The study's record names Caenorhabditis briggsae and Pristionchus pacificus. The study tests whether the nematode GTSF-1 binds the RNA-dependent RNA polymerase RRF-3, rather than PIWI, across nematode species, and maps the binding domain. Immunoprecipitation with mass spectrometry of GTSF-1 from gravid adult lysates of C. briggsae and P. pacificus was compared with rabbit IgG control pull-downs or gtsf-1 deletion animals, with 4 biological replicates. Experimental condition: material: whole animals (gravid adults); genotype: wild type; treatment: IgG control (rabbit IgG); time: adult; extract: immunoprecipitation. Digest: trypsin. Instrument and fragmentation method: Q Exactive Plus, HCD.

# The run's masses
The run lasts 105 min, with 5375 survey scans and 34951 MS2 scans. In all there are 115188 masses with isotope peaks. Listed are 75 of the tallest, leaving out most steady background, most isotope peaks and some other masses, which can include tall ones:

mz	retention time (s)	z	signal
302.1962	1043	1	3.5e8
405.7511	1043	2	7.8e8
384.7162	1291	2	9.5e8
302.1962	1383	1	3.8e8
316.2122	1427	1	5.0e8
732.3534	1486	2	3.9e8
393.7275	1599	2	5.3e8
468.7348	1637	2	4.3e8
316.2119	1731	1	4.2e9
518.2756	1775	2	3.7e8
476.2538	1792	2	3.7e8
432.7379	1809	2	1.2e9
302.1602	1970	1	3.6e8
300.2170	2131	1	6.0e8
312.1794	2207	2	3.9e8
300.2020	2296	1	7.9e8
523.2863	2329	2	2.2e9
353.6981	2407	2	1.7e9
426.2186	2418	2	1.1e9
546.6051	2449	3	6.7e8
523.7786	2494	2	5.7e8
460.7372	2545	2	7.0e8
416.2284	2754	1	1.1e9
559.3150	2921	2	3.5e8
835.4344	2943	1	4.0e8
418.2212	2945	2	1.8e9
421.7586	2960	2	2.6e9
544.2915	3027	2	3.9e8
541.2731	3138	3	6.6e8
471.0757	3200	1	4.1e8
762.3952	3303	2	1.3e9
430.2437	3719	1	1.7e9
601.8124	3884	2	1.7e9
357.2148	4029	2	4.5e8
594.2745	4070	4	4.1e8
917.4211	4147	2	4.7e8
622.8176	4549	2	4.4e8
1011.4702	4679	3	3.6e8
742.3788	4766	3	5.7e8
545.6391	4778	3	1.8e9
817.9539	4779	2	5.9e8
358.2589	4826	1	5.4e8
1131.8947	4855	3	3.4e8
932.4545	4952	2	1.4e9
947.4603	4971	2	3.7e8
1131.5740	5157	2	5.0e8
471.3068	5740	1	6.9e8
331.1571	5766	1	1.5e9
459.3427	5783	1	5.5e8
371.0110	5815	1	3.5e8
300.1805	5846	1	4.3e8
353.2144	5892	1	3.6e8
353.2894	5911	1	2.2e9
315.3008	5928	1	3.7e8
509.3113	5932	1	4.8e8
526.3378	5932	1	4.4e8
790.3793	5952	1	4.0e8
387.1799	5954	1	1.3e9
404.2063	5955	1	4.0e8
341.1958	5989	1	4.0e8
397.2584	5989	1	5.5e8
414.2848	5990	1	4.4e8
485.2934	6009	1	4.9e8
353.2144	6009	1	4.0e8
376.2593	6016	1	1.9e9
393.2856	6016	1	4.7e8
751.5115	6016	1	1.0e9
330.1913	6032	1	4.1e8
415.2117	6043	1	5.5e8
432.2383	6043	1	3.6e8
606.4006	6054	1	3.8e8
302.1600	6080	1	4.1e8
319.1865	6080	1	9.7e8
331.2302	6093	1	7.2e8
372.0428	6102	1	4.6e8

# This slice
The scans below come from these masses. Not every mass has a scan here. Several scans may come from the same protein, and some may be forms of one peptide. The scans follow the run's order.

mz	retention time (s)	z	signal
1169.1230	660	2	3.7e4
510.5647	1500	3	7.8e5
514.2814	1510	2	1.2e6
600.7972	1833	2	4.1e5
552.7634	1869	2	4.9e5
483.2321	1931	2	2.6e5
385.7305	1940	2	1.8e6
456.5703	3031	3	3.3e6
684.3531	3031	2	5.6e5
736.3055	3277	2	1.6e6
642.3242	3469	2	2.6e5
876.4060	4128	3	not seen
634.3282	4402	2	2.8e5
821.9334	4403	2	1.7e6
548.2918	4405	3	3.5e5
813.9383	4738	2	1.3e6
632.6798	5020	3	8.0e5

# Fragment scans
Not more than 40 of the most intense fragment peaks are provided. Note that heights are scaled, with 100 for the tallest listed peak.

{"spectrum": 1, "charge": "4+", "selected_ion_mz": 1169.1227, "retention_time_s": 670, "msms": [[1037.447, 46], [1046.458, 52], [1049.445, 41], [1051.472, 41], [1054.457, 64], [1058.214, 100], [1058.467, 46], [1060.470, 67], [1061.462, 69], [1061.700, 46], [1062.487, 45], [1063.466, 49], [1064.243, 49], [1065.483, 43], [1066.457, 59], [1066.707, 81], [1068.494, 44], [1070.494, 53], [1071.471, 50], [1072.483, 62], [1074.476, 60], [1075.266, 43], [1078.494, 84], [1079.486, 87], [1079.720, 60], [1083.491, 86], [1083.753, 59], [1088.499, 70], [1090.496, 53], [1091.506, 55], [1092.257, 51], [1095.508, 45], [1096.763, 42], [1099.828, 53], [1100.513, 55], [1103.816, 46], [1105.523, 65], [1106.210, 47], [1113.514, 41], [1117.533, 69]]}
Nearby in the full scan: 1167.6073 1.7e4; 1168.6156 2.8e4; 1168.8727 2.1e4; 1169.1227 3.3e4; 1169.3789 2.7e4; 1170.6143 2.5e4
Assigned peaks: nothing assigned
Rank 1: unassigned

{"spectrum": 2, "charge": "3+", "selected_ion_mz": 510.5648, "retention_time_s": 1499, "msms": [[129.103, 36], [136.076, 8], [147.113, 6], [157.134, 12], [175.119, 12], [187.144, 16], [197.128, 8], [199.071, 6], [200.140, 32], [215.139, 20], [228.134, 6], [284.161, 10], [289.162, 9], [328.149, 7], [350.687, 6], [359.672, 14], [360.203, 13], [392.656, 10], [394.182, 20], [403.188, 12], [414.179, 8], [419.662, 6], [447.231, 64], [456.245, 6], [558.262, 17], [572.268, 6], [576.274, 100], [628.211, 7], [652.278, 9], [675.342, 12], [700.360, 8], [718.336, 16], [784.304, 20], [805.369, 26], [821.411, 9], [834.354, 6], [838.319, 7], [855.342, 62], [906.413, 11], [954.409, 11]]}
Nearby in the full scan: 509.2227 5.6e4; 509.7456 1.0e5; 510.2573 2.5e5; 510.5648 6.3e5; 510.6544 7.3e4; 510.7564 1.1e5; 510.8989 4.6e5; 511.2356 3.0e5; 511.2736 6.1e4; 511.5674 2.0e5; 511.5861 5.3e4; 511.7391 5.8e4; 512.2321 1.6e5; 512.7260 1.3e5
Assigned peaks: 175.12 [y1 +R] | 289.16 [y2 +N] | 360.20 [y3 +A] | 447.23 [y4 +S] | 576.27 [y5 +E] | 675.34 [y6 +V] | 228.13 [b2 +NI] | 784.30 [b7] | 392.66 [b7++] | 855.34 [b8 +A] | 954.41 [b9 +V] | 558.26 [y5-H2O] | 838.32 [b8-NH3] | 419.66 [b8-NH3++] | 200.14 [a2]
Rank 1: NIC(cam)HGSDAVESANR, probability 99%
Source protein: a variant or close relative of Nucleoside diphosphate kinase (WBGene00090935, A0A2A6BSW1, Pristionchus pacificus)

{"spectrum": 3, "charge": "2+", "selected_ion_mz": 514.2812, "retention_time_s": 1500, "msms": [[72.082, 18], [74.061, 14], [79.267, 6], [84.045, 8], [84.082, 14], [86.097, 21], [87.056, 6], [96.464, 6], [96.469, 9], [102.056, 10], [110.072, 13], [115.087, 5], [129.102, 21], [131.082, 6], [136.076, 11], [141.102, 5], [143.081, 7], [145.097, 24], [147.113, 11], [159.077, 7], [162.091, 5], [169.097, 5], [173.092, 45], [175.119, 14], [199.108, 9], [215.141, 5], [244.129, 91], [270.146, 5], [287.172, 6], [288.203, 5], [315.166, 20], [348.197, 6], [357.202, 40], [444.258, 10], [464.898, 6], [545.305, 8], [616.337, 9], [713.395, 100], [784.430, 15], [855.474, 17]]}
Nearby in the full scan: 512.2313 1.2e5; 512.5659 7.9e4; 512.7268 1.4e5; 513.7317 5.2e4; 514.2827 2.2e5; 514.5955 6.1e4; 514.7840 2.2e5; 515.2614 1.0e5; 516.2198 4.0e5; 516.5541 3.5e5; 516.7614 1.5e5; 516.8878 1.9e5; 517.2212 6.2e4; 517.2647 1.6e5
Assigned peaks: 175.12 [y1 +R] | 444.26 [y4 +PAT] | 545.31 [y5 +T] | 616.34 [y6 +A] | 713.40 [y7 +P] | 357.20 [y7++] | 784.43 [y8 +A] | 855.47 [y9 +A] | 173.09 [b2 +TA] | 244.13 [b3 +A] | 315.17 [b4 +A] | 348.20 [y7-H2O++] | 74.06 [a1] | 145.10 [a2] | 287.17 [a4] | 115.09 [internal-AA-CO] | 141.10 [internal-AP-CO] | 143.08 [internal-AA] | 169.10 [internal-AP] | 199.11 [internal-TP] | 270.15 [internal-PAT]
Rank 1: TAAAPATPATR, probability 99%
Source protein: Uncharacterized protein (WBGene00281497, A0A2A6CE65, Pristionchus pacificus)

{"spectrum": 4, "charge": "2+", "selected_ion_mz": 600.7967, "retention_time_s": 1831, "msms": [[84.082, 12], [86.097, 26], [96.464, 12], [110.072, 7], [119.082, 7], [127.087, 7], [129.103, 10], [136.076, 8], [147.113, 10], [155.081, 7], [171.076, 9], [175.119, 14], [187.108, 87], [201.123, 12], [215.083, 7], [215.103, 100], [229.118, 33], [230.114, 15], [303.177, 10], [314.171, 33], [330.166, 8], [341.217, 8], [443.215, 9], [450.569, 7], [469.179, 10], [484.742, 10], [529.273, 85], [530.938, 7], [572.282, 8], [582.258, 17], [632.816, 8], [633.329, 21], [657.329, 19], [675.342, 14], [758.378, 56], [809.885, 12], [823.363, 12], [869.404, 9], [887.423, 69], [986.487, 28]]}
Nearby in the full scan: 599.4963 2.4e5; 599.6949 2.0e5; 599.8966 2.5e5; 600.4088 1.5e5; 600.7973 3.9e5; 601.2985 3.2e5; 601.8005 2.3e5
Assigned peaks: 175.12 [y1 +R] | 303.18 [y2 +Q] | 529.27 [y4 +PE] | 657.33 [y5 +Q] | 758.38 [y6 +T] | 887.42 [y7 +E] | 986.49 [y8 +V] | 215.10 [b2 +DV] | 314.17 [b3 +V] | 443.22 [b4 +E] | 869.40 [y7-H2O] | 484.74 [y8-H2O++] | 187.11 [a2] | 201.12 [internal-VE-CO] | 229.12 [internal-VE] | 230.11 [internal-TQ] | 330.17 [internal-VET]
Rank 1: DVVETQPEQR, probability 99%
Source protein: Rod-1 (WBGene00278834, A0A2A6C289, Pristionchus pacificus)

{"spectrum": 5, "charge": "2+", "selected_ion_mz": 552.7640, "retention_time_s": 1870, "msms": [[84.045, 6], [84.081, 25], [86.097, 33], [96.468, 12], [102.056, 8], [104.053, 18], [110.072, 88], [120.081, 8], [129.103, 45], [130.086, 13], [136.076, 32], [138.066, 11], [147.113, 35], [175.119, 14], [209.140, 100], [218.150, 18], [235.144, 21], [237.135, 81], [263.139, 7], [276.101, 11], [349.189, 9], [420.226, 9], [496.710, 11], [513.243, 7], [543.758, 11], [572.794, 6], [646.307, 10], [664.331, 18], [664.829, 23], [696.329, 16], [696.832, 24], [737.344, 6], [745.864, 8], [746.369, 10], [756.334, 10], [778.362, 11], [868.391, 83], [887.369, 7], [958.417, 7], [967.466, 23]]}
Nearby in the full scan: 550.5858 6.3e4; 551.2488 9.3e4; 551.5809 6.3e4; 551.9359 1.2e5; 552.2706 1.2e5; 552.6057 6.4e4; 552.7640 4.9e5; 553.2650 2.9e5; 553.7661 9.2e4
Assigned peaks: 147.11 [y1 +K] | 218.15 [y2 +A] | 349.19 [y3 +M] | 420.23 [y4 +A] | 868.39 [y8] | 967.47 [y9 +V] | 237.14 [b2 +HV] | 756.33 [b7] | 887.37 [b8 +M] | 958.42 [b9 +A] | 129.10 [y1-H2O] | 130.09 [y1-NH3] | 209.14 [a2] | 543.76 [precursor-H2O++] | 84.05 [immonium E-H2O] | 84.08 [immonium K-NH3] | 102.06 [immonium E] | 104.05 [immonium M] | 110.07 [immonium H]
Rank 1: HVSMTEAMAK, probability 99%
Source protein: Uncharacterized protein (WBGene00281497, A0A2A6CE65, Pristionchus pacificus)

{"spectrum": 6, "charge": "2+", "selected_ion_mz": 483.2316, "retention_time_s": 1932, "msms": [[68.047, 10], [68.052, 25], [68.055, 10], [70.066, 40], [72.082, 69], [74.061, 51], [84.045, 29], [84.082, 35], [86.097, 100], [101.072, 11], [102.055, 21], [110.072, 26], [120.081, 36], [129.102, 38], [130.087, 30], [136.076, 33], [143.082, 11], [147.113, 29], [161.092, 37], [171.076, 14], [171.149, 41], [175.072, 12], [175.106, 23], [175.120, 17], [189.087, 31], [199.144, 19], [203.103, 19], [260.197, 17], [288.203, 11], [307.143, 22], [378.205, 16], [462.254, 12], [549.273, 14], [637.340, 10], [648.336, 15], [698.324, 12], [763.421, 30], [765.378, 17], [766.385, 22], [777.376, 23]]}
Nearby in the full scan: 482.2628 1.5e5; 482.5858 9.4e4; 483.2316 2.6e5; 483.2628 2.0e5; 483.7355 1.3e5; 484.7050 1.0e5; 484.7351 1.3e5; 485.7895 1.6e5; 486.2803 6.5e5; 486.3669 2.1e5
Assigned peaks: 147.11 [y1 +K] | 307.14 [y2 +C(cam)] | 549.27 [y4 +EL] | 648.34 [y5 +V] | 777.38 [y6 +E] | 189.09 [b2 +TS] | 129.10 [y1-H2O] | 130.09 [y1-NH3] | 171.08 [b2-H2O] | 74.06 [a1] | 161.09 [a2] | 72.08 [immonium V] | 84.05 [immonium E-H2O] | 84.08 [immonium K-NH3] | 86.10 [immonium L/I] | 102.06 [immonium E]
Rank 1: TSEVELC(cam)K, probability 90%
Source protein: Rod-1 (WBGene00278834, A0A2A6C289, Pristionchus pacificus)

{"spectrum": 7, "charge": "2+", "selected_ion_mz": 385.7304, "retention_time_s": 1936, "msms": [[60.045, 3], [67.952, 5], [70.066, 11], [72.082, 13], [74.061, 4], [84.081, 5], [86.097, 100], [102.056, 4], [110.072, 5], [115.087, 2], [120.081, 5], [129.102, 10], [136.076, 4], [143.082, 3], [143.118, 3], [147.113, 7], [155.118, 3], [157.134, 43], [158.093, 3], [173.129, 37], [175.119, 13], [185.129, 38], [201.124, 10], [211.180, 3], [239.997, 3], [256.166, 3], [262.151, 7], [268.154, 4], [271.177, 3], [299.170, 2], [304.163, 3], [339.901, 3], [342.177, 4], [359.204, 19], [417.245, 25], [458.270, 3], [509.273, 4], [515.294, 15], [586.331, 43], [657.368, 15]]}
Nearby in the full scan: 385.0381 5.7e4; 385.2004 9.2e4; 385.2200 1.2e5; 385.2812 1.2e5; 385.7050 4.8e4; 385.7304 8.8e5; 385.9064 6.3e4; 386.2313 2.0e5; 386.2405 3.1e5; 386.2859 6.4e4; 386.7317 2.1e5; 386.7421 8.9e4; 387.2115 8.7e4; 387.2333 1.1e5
Assigned peaks: 175.12 [y1 +R] | 586.33 [y5] | 657.37 [y6 +A] | 185.13 [b2 +LA] | 299.17 [b3 +N] | 158.09 [y1-NH3] | 157.13 [a2] | 271.18 [a3] | 173.13 [internal-SI-CO] | 201.12 [internal-SI] | 60.05 [immonium S] | 70.07 [immonium P] | 86.10 [immonium L/I]
Rank 1: LANPSIR, probability 40%; or LANPSLR, probability 40%
The I/L forms fit the peaks equally well.
Source protein: U1 small nuclear ribonucleoprotein C (L3Y34_005351, A0AAE9AEG4, Caenorhabditis briggsae), if the peptide is right

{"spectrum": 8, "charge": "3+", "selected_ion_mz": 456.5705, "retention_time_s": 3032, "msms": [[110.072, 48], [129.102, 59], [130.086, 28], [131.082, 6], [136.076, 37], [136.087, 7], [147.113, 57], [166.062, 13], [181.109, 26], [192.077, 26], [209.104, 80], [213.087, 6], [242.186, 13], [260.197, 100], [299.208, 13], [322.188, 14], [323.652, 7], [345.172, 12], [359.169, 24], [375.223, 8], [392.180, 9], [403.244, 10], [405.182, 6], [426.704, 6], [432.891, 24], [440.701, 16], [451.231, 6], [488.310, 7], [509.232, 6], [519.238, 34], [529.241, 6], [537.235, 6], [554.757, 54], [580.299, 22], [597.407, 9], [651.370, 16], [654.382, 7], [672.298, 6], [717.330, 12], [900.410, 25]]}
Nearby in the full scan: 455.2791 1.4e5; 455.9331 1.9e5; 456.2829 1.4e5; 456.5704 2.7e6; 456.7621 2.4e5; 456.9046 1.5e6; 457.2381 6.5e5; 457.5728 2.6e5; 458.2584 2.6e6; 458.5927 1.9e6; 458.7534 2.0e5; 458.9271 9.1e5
Assigned peaks: 147.11 [y1 +K] | 260.20 [y2 +L] | 375.22 [y3 +D] | 488.31 [y4 +I] | 651.37 [y5 +Y] | 580.30 [y9++] | 432.89 [y10+++ +H] | 209.10 [b2 +AH] | 322.19 [b3 +L] | 451.23 [b4 +E] | 717.33 [b6 +EH] | 359.17 [b6++] | 440.70 [b7++ +Y] | 554.76 [b9++ +ID] | 129.10 [y1-H2O] | 130.09 [y1-NH3] | 242.19 [y2-H2O] | 181.11 [a2] | 392.18 [internal-YID] | 509.23 [internal-HLEE] | 529.24 [internal-HYID] | 110.07 [immonium H] | 136.08 [immonium Y]
Rank 1: AHLEEHYIDLK, probability 99%
Source protein: Nucleoside diphosphate kinase (WBGene00090935, A0A2A6BSW1, Pristionchus pacificus)

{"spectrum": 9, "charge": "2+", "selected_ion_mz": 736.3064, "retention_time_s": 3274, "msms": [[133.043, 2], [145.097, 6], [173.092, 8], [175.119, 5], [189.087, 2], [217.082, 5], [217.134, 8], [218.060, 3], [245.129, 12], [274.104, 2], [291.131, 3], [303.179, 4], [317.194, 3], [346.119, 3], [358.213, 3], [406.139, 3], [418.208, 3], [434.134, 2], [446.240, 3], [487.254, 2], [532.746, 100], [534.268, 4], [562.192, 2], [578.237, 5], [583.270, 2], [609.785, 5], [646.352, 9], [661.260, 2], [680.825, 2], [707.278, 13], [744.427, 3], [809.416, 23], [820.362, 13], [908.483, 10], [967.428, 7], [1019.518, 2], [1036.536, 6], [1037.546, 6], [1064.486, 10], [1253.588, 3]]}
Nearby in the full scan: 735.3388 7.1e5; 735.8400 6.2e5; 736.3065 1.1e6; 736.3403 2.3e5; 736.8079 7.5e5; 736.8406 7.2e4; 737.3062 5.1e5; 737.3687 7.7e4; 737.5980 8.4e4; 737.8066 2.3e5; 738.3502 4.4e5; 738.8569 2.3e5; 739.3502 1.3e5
Assigned peaks: nothing assigned
Rank 1: no reliable match
Some peaks fit a peptide that may have been co-isolated: TDGC(cam)QVYLSEAAR (2+), giving 175.12 [y1] | 217.08 [b2] | 274.10 [b3] | 317.19 [y3] | 434.13 [b4] | 562.19 [b5] | 646.35 [y6] | 661.26 [b6] | 809.42 [y7] | 908.48 [y8] | 1036.54 [y9] | 1253.59 [y11]

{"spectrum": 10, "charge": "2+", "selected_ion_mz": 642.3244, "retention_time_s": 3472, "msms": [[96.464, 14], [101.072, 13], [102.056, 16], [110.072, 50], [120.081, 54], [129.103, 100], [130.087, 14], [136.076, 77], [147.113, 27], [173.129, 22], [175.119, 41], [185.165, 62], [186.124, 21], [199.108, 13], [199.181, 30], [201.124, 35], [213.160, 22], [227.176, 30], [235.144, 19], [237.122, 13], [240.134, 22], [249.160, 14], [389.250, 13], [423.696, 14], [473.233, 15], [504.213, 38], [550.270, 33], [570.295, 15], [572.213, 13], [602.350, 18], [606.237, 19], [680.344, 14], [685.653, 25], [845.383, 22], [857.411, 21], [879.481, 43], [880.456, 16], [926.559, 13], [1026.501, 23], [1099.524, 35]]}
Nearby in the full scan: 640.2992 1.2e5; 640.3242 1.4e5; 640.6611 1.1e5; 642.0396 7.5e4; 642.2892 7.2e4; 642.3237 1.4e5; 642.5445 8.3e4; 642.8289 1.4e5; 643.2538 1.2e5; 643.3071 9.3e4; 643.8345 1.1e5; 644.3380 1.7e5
Assigned peaks: 175.12 [y1 +R] | 389.25 [y3 +LT] | 1026.50 [y8] | 570.30 [y9++ +L] | 240.13 [b3-H2O] | 101.07 [immonium Q] | 120.08 [immonium F]
Rank 1: GSLM(ox)SQQFLTR, probability 99%
Source protein: 2-hydroxyacyl-CoA lyase (WBGene00102362, A0A8R1YE10, Pristionchus pacificus)

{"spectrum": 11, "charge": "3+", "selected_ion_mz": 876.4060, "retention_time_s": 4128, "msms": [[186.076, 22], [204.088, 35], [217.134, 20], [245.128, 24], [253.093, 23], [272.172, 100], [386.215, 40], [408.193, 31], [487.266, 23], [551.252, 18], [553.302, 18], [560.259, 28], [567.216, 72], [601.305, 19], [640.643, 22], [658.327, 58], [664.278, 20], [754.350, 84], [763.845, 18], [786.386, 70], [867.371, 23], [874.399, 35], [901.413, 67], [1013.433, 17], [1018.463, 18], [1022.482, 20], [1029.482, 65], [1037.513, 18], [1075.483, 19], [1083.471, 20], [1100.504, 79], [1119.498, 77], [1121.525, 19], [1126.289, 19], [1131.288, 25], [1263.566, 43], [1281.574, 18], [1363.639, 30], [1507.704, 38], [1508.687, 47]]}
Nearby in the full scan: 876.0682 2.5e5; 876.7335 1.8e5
Assigned peaks: 272.17 [y2 +PR] | 386.22 [y3 +N] | 487.27 [y4 +T] | 601.31 [y5 +N] | 658.33 [y6 +G] | 786.39 [y7 +Q] | 901.41 [y8 +D] | 1029.48 [y9 +Q] | 1100.50 [y10 +A] | 1263.57 [y11 +Y] | 1507.70 [y13 +PF] | 754.35 [y13++] | 253.09 [b2 +DH] | 567.22 [b5 +AEN] | 664.28 [b6 +P] | 874.40 [b8 +PL] | 1018.46 [b10 +SG] | 1119.50 [b11 +T] | 560.26 [b11++] | 1363.64 [b13 +PF] | 763.85 [b14++ +Y] | 1013.43 [b19++] | 1083.47 [y10-NH3] | 551.25 [b11-H2O++] | 1508.69 [b14-H2O] | 217.13 [internal-PF-CO] | 245.13 [internal-PF] | 408.19 [internal-PFY] | 553.30 [internal-PPLSGT]
Rank 1: DHAENPPLSGTPFYAQDQGNTNPR isolated at M+1, probability 99%
Source protein: Sec-24.1 (WBGene00103135, A0A2A6BEM5, Pristionchus pacificus)

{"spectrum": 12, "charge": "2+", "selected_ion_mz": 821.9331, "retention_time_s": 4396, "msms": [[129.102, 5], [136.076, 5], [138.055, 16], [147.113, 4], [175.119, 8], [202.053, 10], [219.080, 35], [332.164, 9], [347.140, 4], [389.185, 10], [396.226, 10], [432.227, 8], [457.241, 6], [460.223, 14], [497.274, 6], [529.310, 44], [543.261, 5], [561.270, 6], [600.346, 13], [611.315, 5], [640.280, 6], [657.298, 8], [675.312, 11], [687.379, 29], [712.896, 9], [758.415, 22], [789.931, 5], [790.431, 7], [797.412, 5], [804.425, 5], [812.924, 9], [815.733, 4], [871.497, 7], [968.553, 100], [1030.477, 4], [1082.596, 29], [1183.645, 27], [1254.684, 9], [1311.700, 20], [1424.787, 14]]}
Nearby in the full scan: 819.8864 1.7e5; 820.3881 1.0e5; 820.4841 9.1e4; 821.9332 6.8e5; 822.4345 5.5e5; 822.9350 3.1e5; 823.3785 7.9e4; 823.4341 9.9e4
Assigned peaks: 175.12 [y1 +R] | 529.31 [y5] | 600.35 [y6 +A] | 687.38 [y7 +S] | 758.42 [y8 +A] | 871.50 [y9 +L] | 968.55 [y10 +P] | 1082.60 [y11 +N] | 1183.65 [y12 +T] | 1254.68 [y13 +A] | 1311.70 [y14 +G] | 1424.79 [y15 +L] | 712.90 [y15++] | 219.08 [b2 +AM(ox)] | 332.16 [b3 +L] | 389.19 [b4 +G] | 460.22 [b5 +A] | 561.27 [b6 +T] | 675.31 [b7 +N] | 396.23 [b5-CH4SO] | 497.27 [b6-CH4SO] | 543.26 [b6-H2O] | 611.32 [b7-CH4SO] | 657.30 [b7-H2O] | 432.23 [a5] | 789.93 [precursor-CH4SO++] | 812.92 [precursor-H2O++] | 790.43 [precursor-CH4SO++ M+1]
Rank 1: AM(ox)LGATNPLASAPGSIR, probability 99%
Source protein: Nucleoside diphosphate kinase (WBGene00090935, A0A2A6BSW1, Pristionchus pacificus)

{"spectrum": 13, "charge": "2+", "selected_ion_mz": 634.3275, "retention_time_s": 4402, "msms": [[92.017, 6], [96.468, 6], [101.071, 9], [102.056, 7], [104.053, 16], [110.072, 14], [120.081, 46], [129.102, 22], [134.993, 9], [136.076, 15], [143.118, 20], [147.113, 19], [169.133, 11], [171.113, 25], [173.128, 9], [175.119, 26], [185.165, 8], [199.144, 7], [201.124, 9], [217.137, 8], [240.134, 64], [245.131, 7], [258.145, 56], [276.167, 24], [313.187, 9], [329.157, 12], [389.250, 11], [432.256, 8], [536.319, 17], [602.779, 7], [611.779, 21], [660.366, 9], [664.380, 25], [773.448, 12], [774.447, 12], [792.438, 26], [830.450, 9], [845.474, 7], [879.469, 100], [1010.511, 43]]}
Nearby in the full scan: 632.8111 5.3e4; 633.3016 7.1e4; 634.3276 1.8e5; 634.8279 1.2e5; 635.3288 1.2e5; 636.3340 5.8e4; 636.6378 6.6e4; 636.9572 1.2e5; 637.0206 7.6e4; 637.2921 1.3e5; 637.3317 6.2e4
Compared with scan 10, the neutral mass is about 15.99 Da lighter. Recurring here: scan 10's y1 and y3. Shifted by that mass: that scan's y8 to 1010.51.
Assigned peaks: 175.12 [y1 +R] | 276.17 [y2 +T] | 389.25 [y3 +L] | 536.32 [y4 +F] | 664.38 [y5 +Q] | 792.44 [y6 +Q] | 879.47 [y7 +S] | 1010.51 [y8 +M] | 258.15 [b3 +GSL] | 240.13 [b3-H2O] | 173.13 [internal-SL-CO] | 201.12 [internal-SL] | 217.14 [internal-LM-CO] | 245.13 [internal-LM] | 101.07 [immonium Q] | 104.05 [immonium M] | 120.08 [immonium F]
Rank 1: GSLMSQQFLTR, probability 99%
Source protein: 2-hydroxyacyl-CoA lyase (WBGene00102362, A0A8R1YE10, Pristionchus pacificus)

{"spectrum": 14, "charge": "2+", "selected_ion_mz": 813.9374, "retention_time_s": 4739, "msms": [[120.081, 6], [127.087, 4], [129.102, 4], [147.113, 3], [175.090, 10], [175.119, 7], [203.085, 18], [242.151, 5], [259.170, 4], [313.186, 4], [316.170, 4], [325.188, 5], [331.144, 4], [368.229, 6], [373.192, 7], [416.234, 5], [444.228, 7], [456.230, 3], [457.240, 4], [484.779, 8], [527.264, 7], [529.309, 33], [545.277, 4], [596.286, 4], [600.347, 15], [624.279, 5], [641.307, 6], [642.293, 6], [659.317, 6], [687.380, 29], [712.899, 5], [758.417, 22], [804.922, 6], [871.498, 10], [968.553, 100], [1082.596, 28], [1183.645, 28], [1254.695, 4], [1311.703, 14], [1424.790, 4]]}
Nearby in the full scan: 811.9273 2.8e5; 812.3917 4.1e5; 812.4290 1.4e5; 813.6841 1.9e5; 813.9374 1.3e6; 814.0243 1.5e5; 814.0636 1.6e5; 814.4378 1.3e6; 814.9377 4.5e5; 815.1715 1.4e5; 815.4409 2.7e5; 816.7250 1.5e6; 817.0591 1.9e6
Compared with scan 12, the neutral mass is about 15.99 Da lighter. Shared peaks include that scan's y8, y9, y10, y11, y12, y14, y15 and y15++. Shifted by that mass: scan 12's b2 to 203.09, b3 to 316.17, b4 to 373.19, b5 to 444.23, b6 to 545.28.
Assigned peaks: 175.12 [y1 +R] | 529.31 [y5] | 600.35 [y6 +A] | 687.38 [y7 +S] | 758.42 [y8 +A] | 871.50 [y9 +L] | 968.55 [y10 +P] | 484.78 [y10++] | 1082.60 [y11 +N] | 1183.65 [y12 +T] | 1311.70 [y14 +GA] | 1424.79 [y15 +L] | 712.90 [y15++] | 203.09 [b2 +AM] | 316.17 [b3 +L] | 373.19 [b4 +G] | 444.23 [b5 +A] | 545.28 [b6 +T] | 659.32 [b7 +N] | 527.26 [b6-H2O] | 641.31 [b7-H2O] | 642.29 [b7-NH3] | 175.09 [a2] | 416.23 [a5] | 242.15 [internal-LGA] | 325.19 [internal-NPL]
Rank 1: AMLGATNPLASAPGSIR, probability 99%
Source protein: Nucleoside diphosphate kinase (WBGene00090935, A0A2A6BSW1, Pristionchus pacificus)

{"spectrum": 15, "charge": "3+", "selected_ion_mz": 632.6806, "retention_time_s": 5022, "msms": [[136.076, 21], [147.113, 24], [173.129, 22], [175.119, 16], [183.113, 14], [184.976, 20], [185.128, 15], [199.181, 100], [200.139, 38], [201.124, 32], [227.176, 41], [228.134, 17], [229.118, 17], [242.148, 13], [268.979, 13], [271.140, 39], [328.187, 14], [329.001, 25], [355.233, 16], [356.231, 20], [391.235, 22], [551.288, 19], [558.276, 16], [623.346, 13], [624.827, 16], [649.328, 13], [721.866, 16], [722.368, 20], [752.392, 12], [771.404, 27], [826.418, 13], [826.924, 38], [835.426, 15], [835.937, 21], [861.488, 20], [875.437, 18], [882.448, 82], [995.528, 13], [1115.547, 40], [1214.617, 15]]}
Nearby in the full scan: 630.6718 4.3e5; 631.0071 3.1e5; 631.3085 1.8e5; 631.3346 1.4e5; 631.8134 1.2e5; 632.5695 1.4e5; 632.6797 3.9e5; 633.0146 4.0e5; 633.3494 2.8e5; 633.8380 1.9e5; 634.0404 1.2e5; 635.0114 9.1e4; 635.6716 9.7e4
Assigned peaks: 147.11 [y1 +K] | 1115.55 [y9] | 558.28 [y9++] | 1214.62 [y10 +V] | 721.87 [y12++ +DL] | 771.40 [y13++ +V] | 835.43 [y14++ +Q] | 227.18 [b2 +II] | 355.23 [b3 +Q] | 356.23 [y3-H2O] | 826.42 [y14-H2O++] | 826.92 [y14-NH3++] | 199.18 [a2] | 328.19 [internal-VDL] | 722.37 [y12++ M+1]
Rank 1: IIQVDLVAEEFHQNIK, probability 90%
Source protein: 2-hydroxyacyl-CoA lyase (WBGene00102362, A0A8R1YE10, Pristionchus pacificus)

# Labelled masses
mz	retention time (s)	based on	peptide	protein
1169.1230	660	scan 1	unknown	-
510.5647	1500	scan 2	NIC(cam)HGSDAVESANR	a variant or close relative of Nucleoside diphosphate kinase (A0A2A6BSW1)
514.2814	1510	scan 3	TAAAPATPATR	Uncharacterized protein (A0A2A6CE65)
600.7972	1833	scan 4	DVVETQPEQR	Rod-1 (A0A2A6C289)
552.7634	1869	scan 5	HVSMTEAMAK	Uncharacterized protein (A0A2A6CE65)
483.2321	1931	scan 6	TSEVELC(cam)K	Rod-1 (A0A2A6C289)
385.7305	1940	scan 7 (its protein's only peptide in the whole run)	LANPSIR (only a guess)	U1 small nuclear ribonucleoprotein C (A0AAE9AEG4), if the peptide is right (rests on one peptide)
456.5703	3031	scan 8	AHLEEHYIDLK	Nucleoside diphosphate kinase (A0A2A6BSW1)
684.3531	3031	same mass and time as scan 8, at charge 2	AHLEEHYIDLK	Nucleoside diphosphate kinase (A0A2A6BSW1)
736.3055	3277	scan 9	unknown	-
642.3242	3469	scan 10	GSLM(ox)SQQFLTR	2-hydroxyacyl-CoA lyase (A0A8R1YE10)
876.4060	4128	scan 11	DHAENPPLSGTPFYAQDQGNTNPR isolated at M+1	Sec-24.1 (A0A2A6BEM5)
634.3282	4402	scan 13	GSLMSQQFLTR	2-hydroxyacyl-CoA lyase (A0A8R1YE10)
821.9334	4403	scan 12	AM(ox)LGATNPLASAPGSIR	Nucleoside diphosphate kinase (A0A2A6BSW1)
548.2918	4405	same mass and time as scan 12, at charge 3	AM(ox)LGATNPLASAPGSIR	Nucleoside diphosphate kinase (A0A2A6BSW1)
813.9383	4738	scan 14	AMLGATNPLASAPGSIR	Nucleoside diphosphate kinase (A0A2A6BSW1)
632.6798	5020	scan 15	IIQVDLVAEEFHQNIK	2-hydroxyacyl-CoA lyase (A0A8R1YE10)

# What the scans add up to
- Scans 2, 8, 12 and 14: 3 peptides of Nucleoside diphosphate kinase (WBGene00090935, A0A2A6BSW1, Pristionchus pacificus) or of its close relatives.
- Scans 3 and 5: 2 peptides of Uncharacterized protein (WBGene00281497, A0A2A6CE65, Pristionchus pacificus). These scans cover residues 39-59 of its 116 residues.
- Scans 4 and 6: 2 peptides of Rod-1 (WBGene00278834, A0A2A6C289, Pristionchus pacificus). These scans cover residues 408-417 and 1713-1720 of its 2278 residues.
- Scans 10, 13 and 15: 2 peptides of 2-hydroxyacyl-CoA lyase (WBGene00102362, A0A8R1YE10, Pristionchus pacificus). These scans cover residues 218-228 and 290-305 of its 564 residues.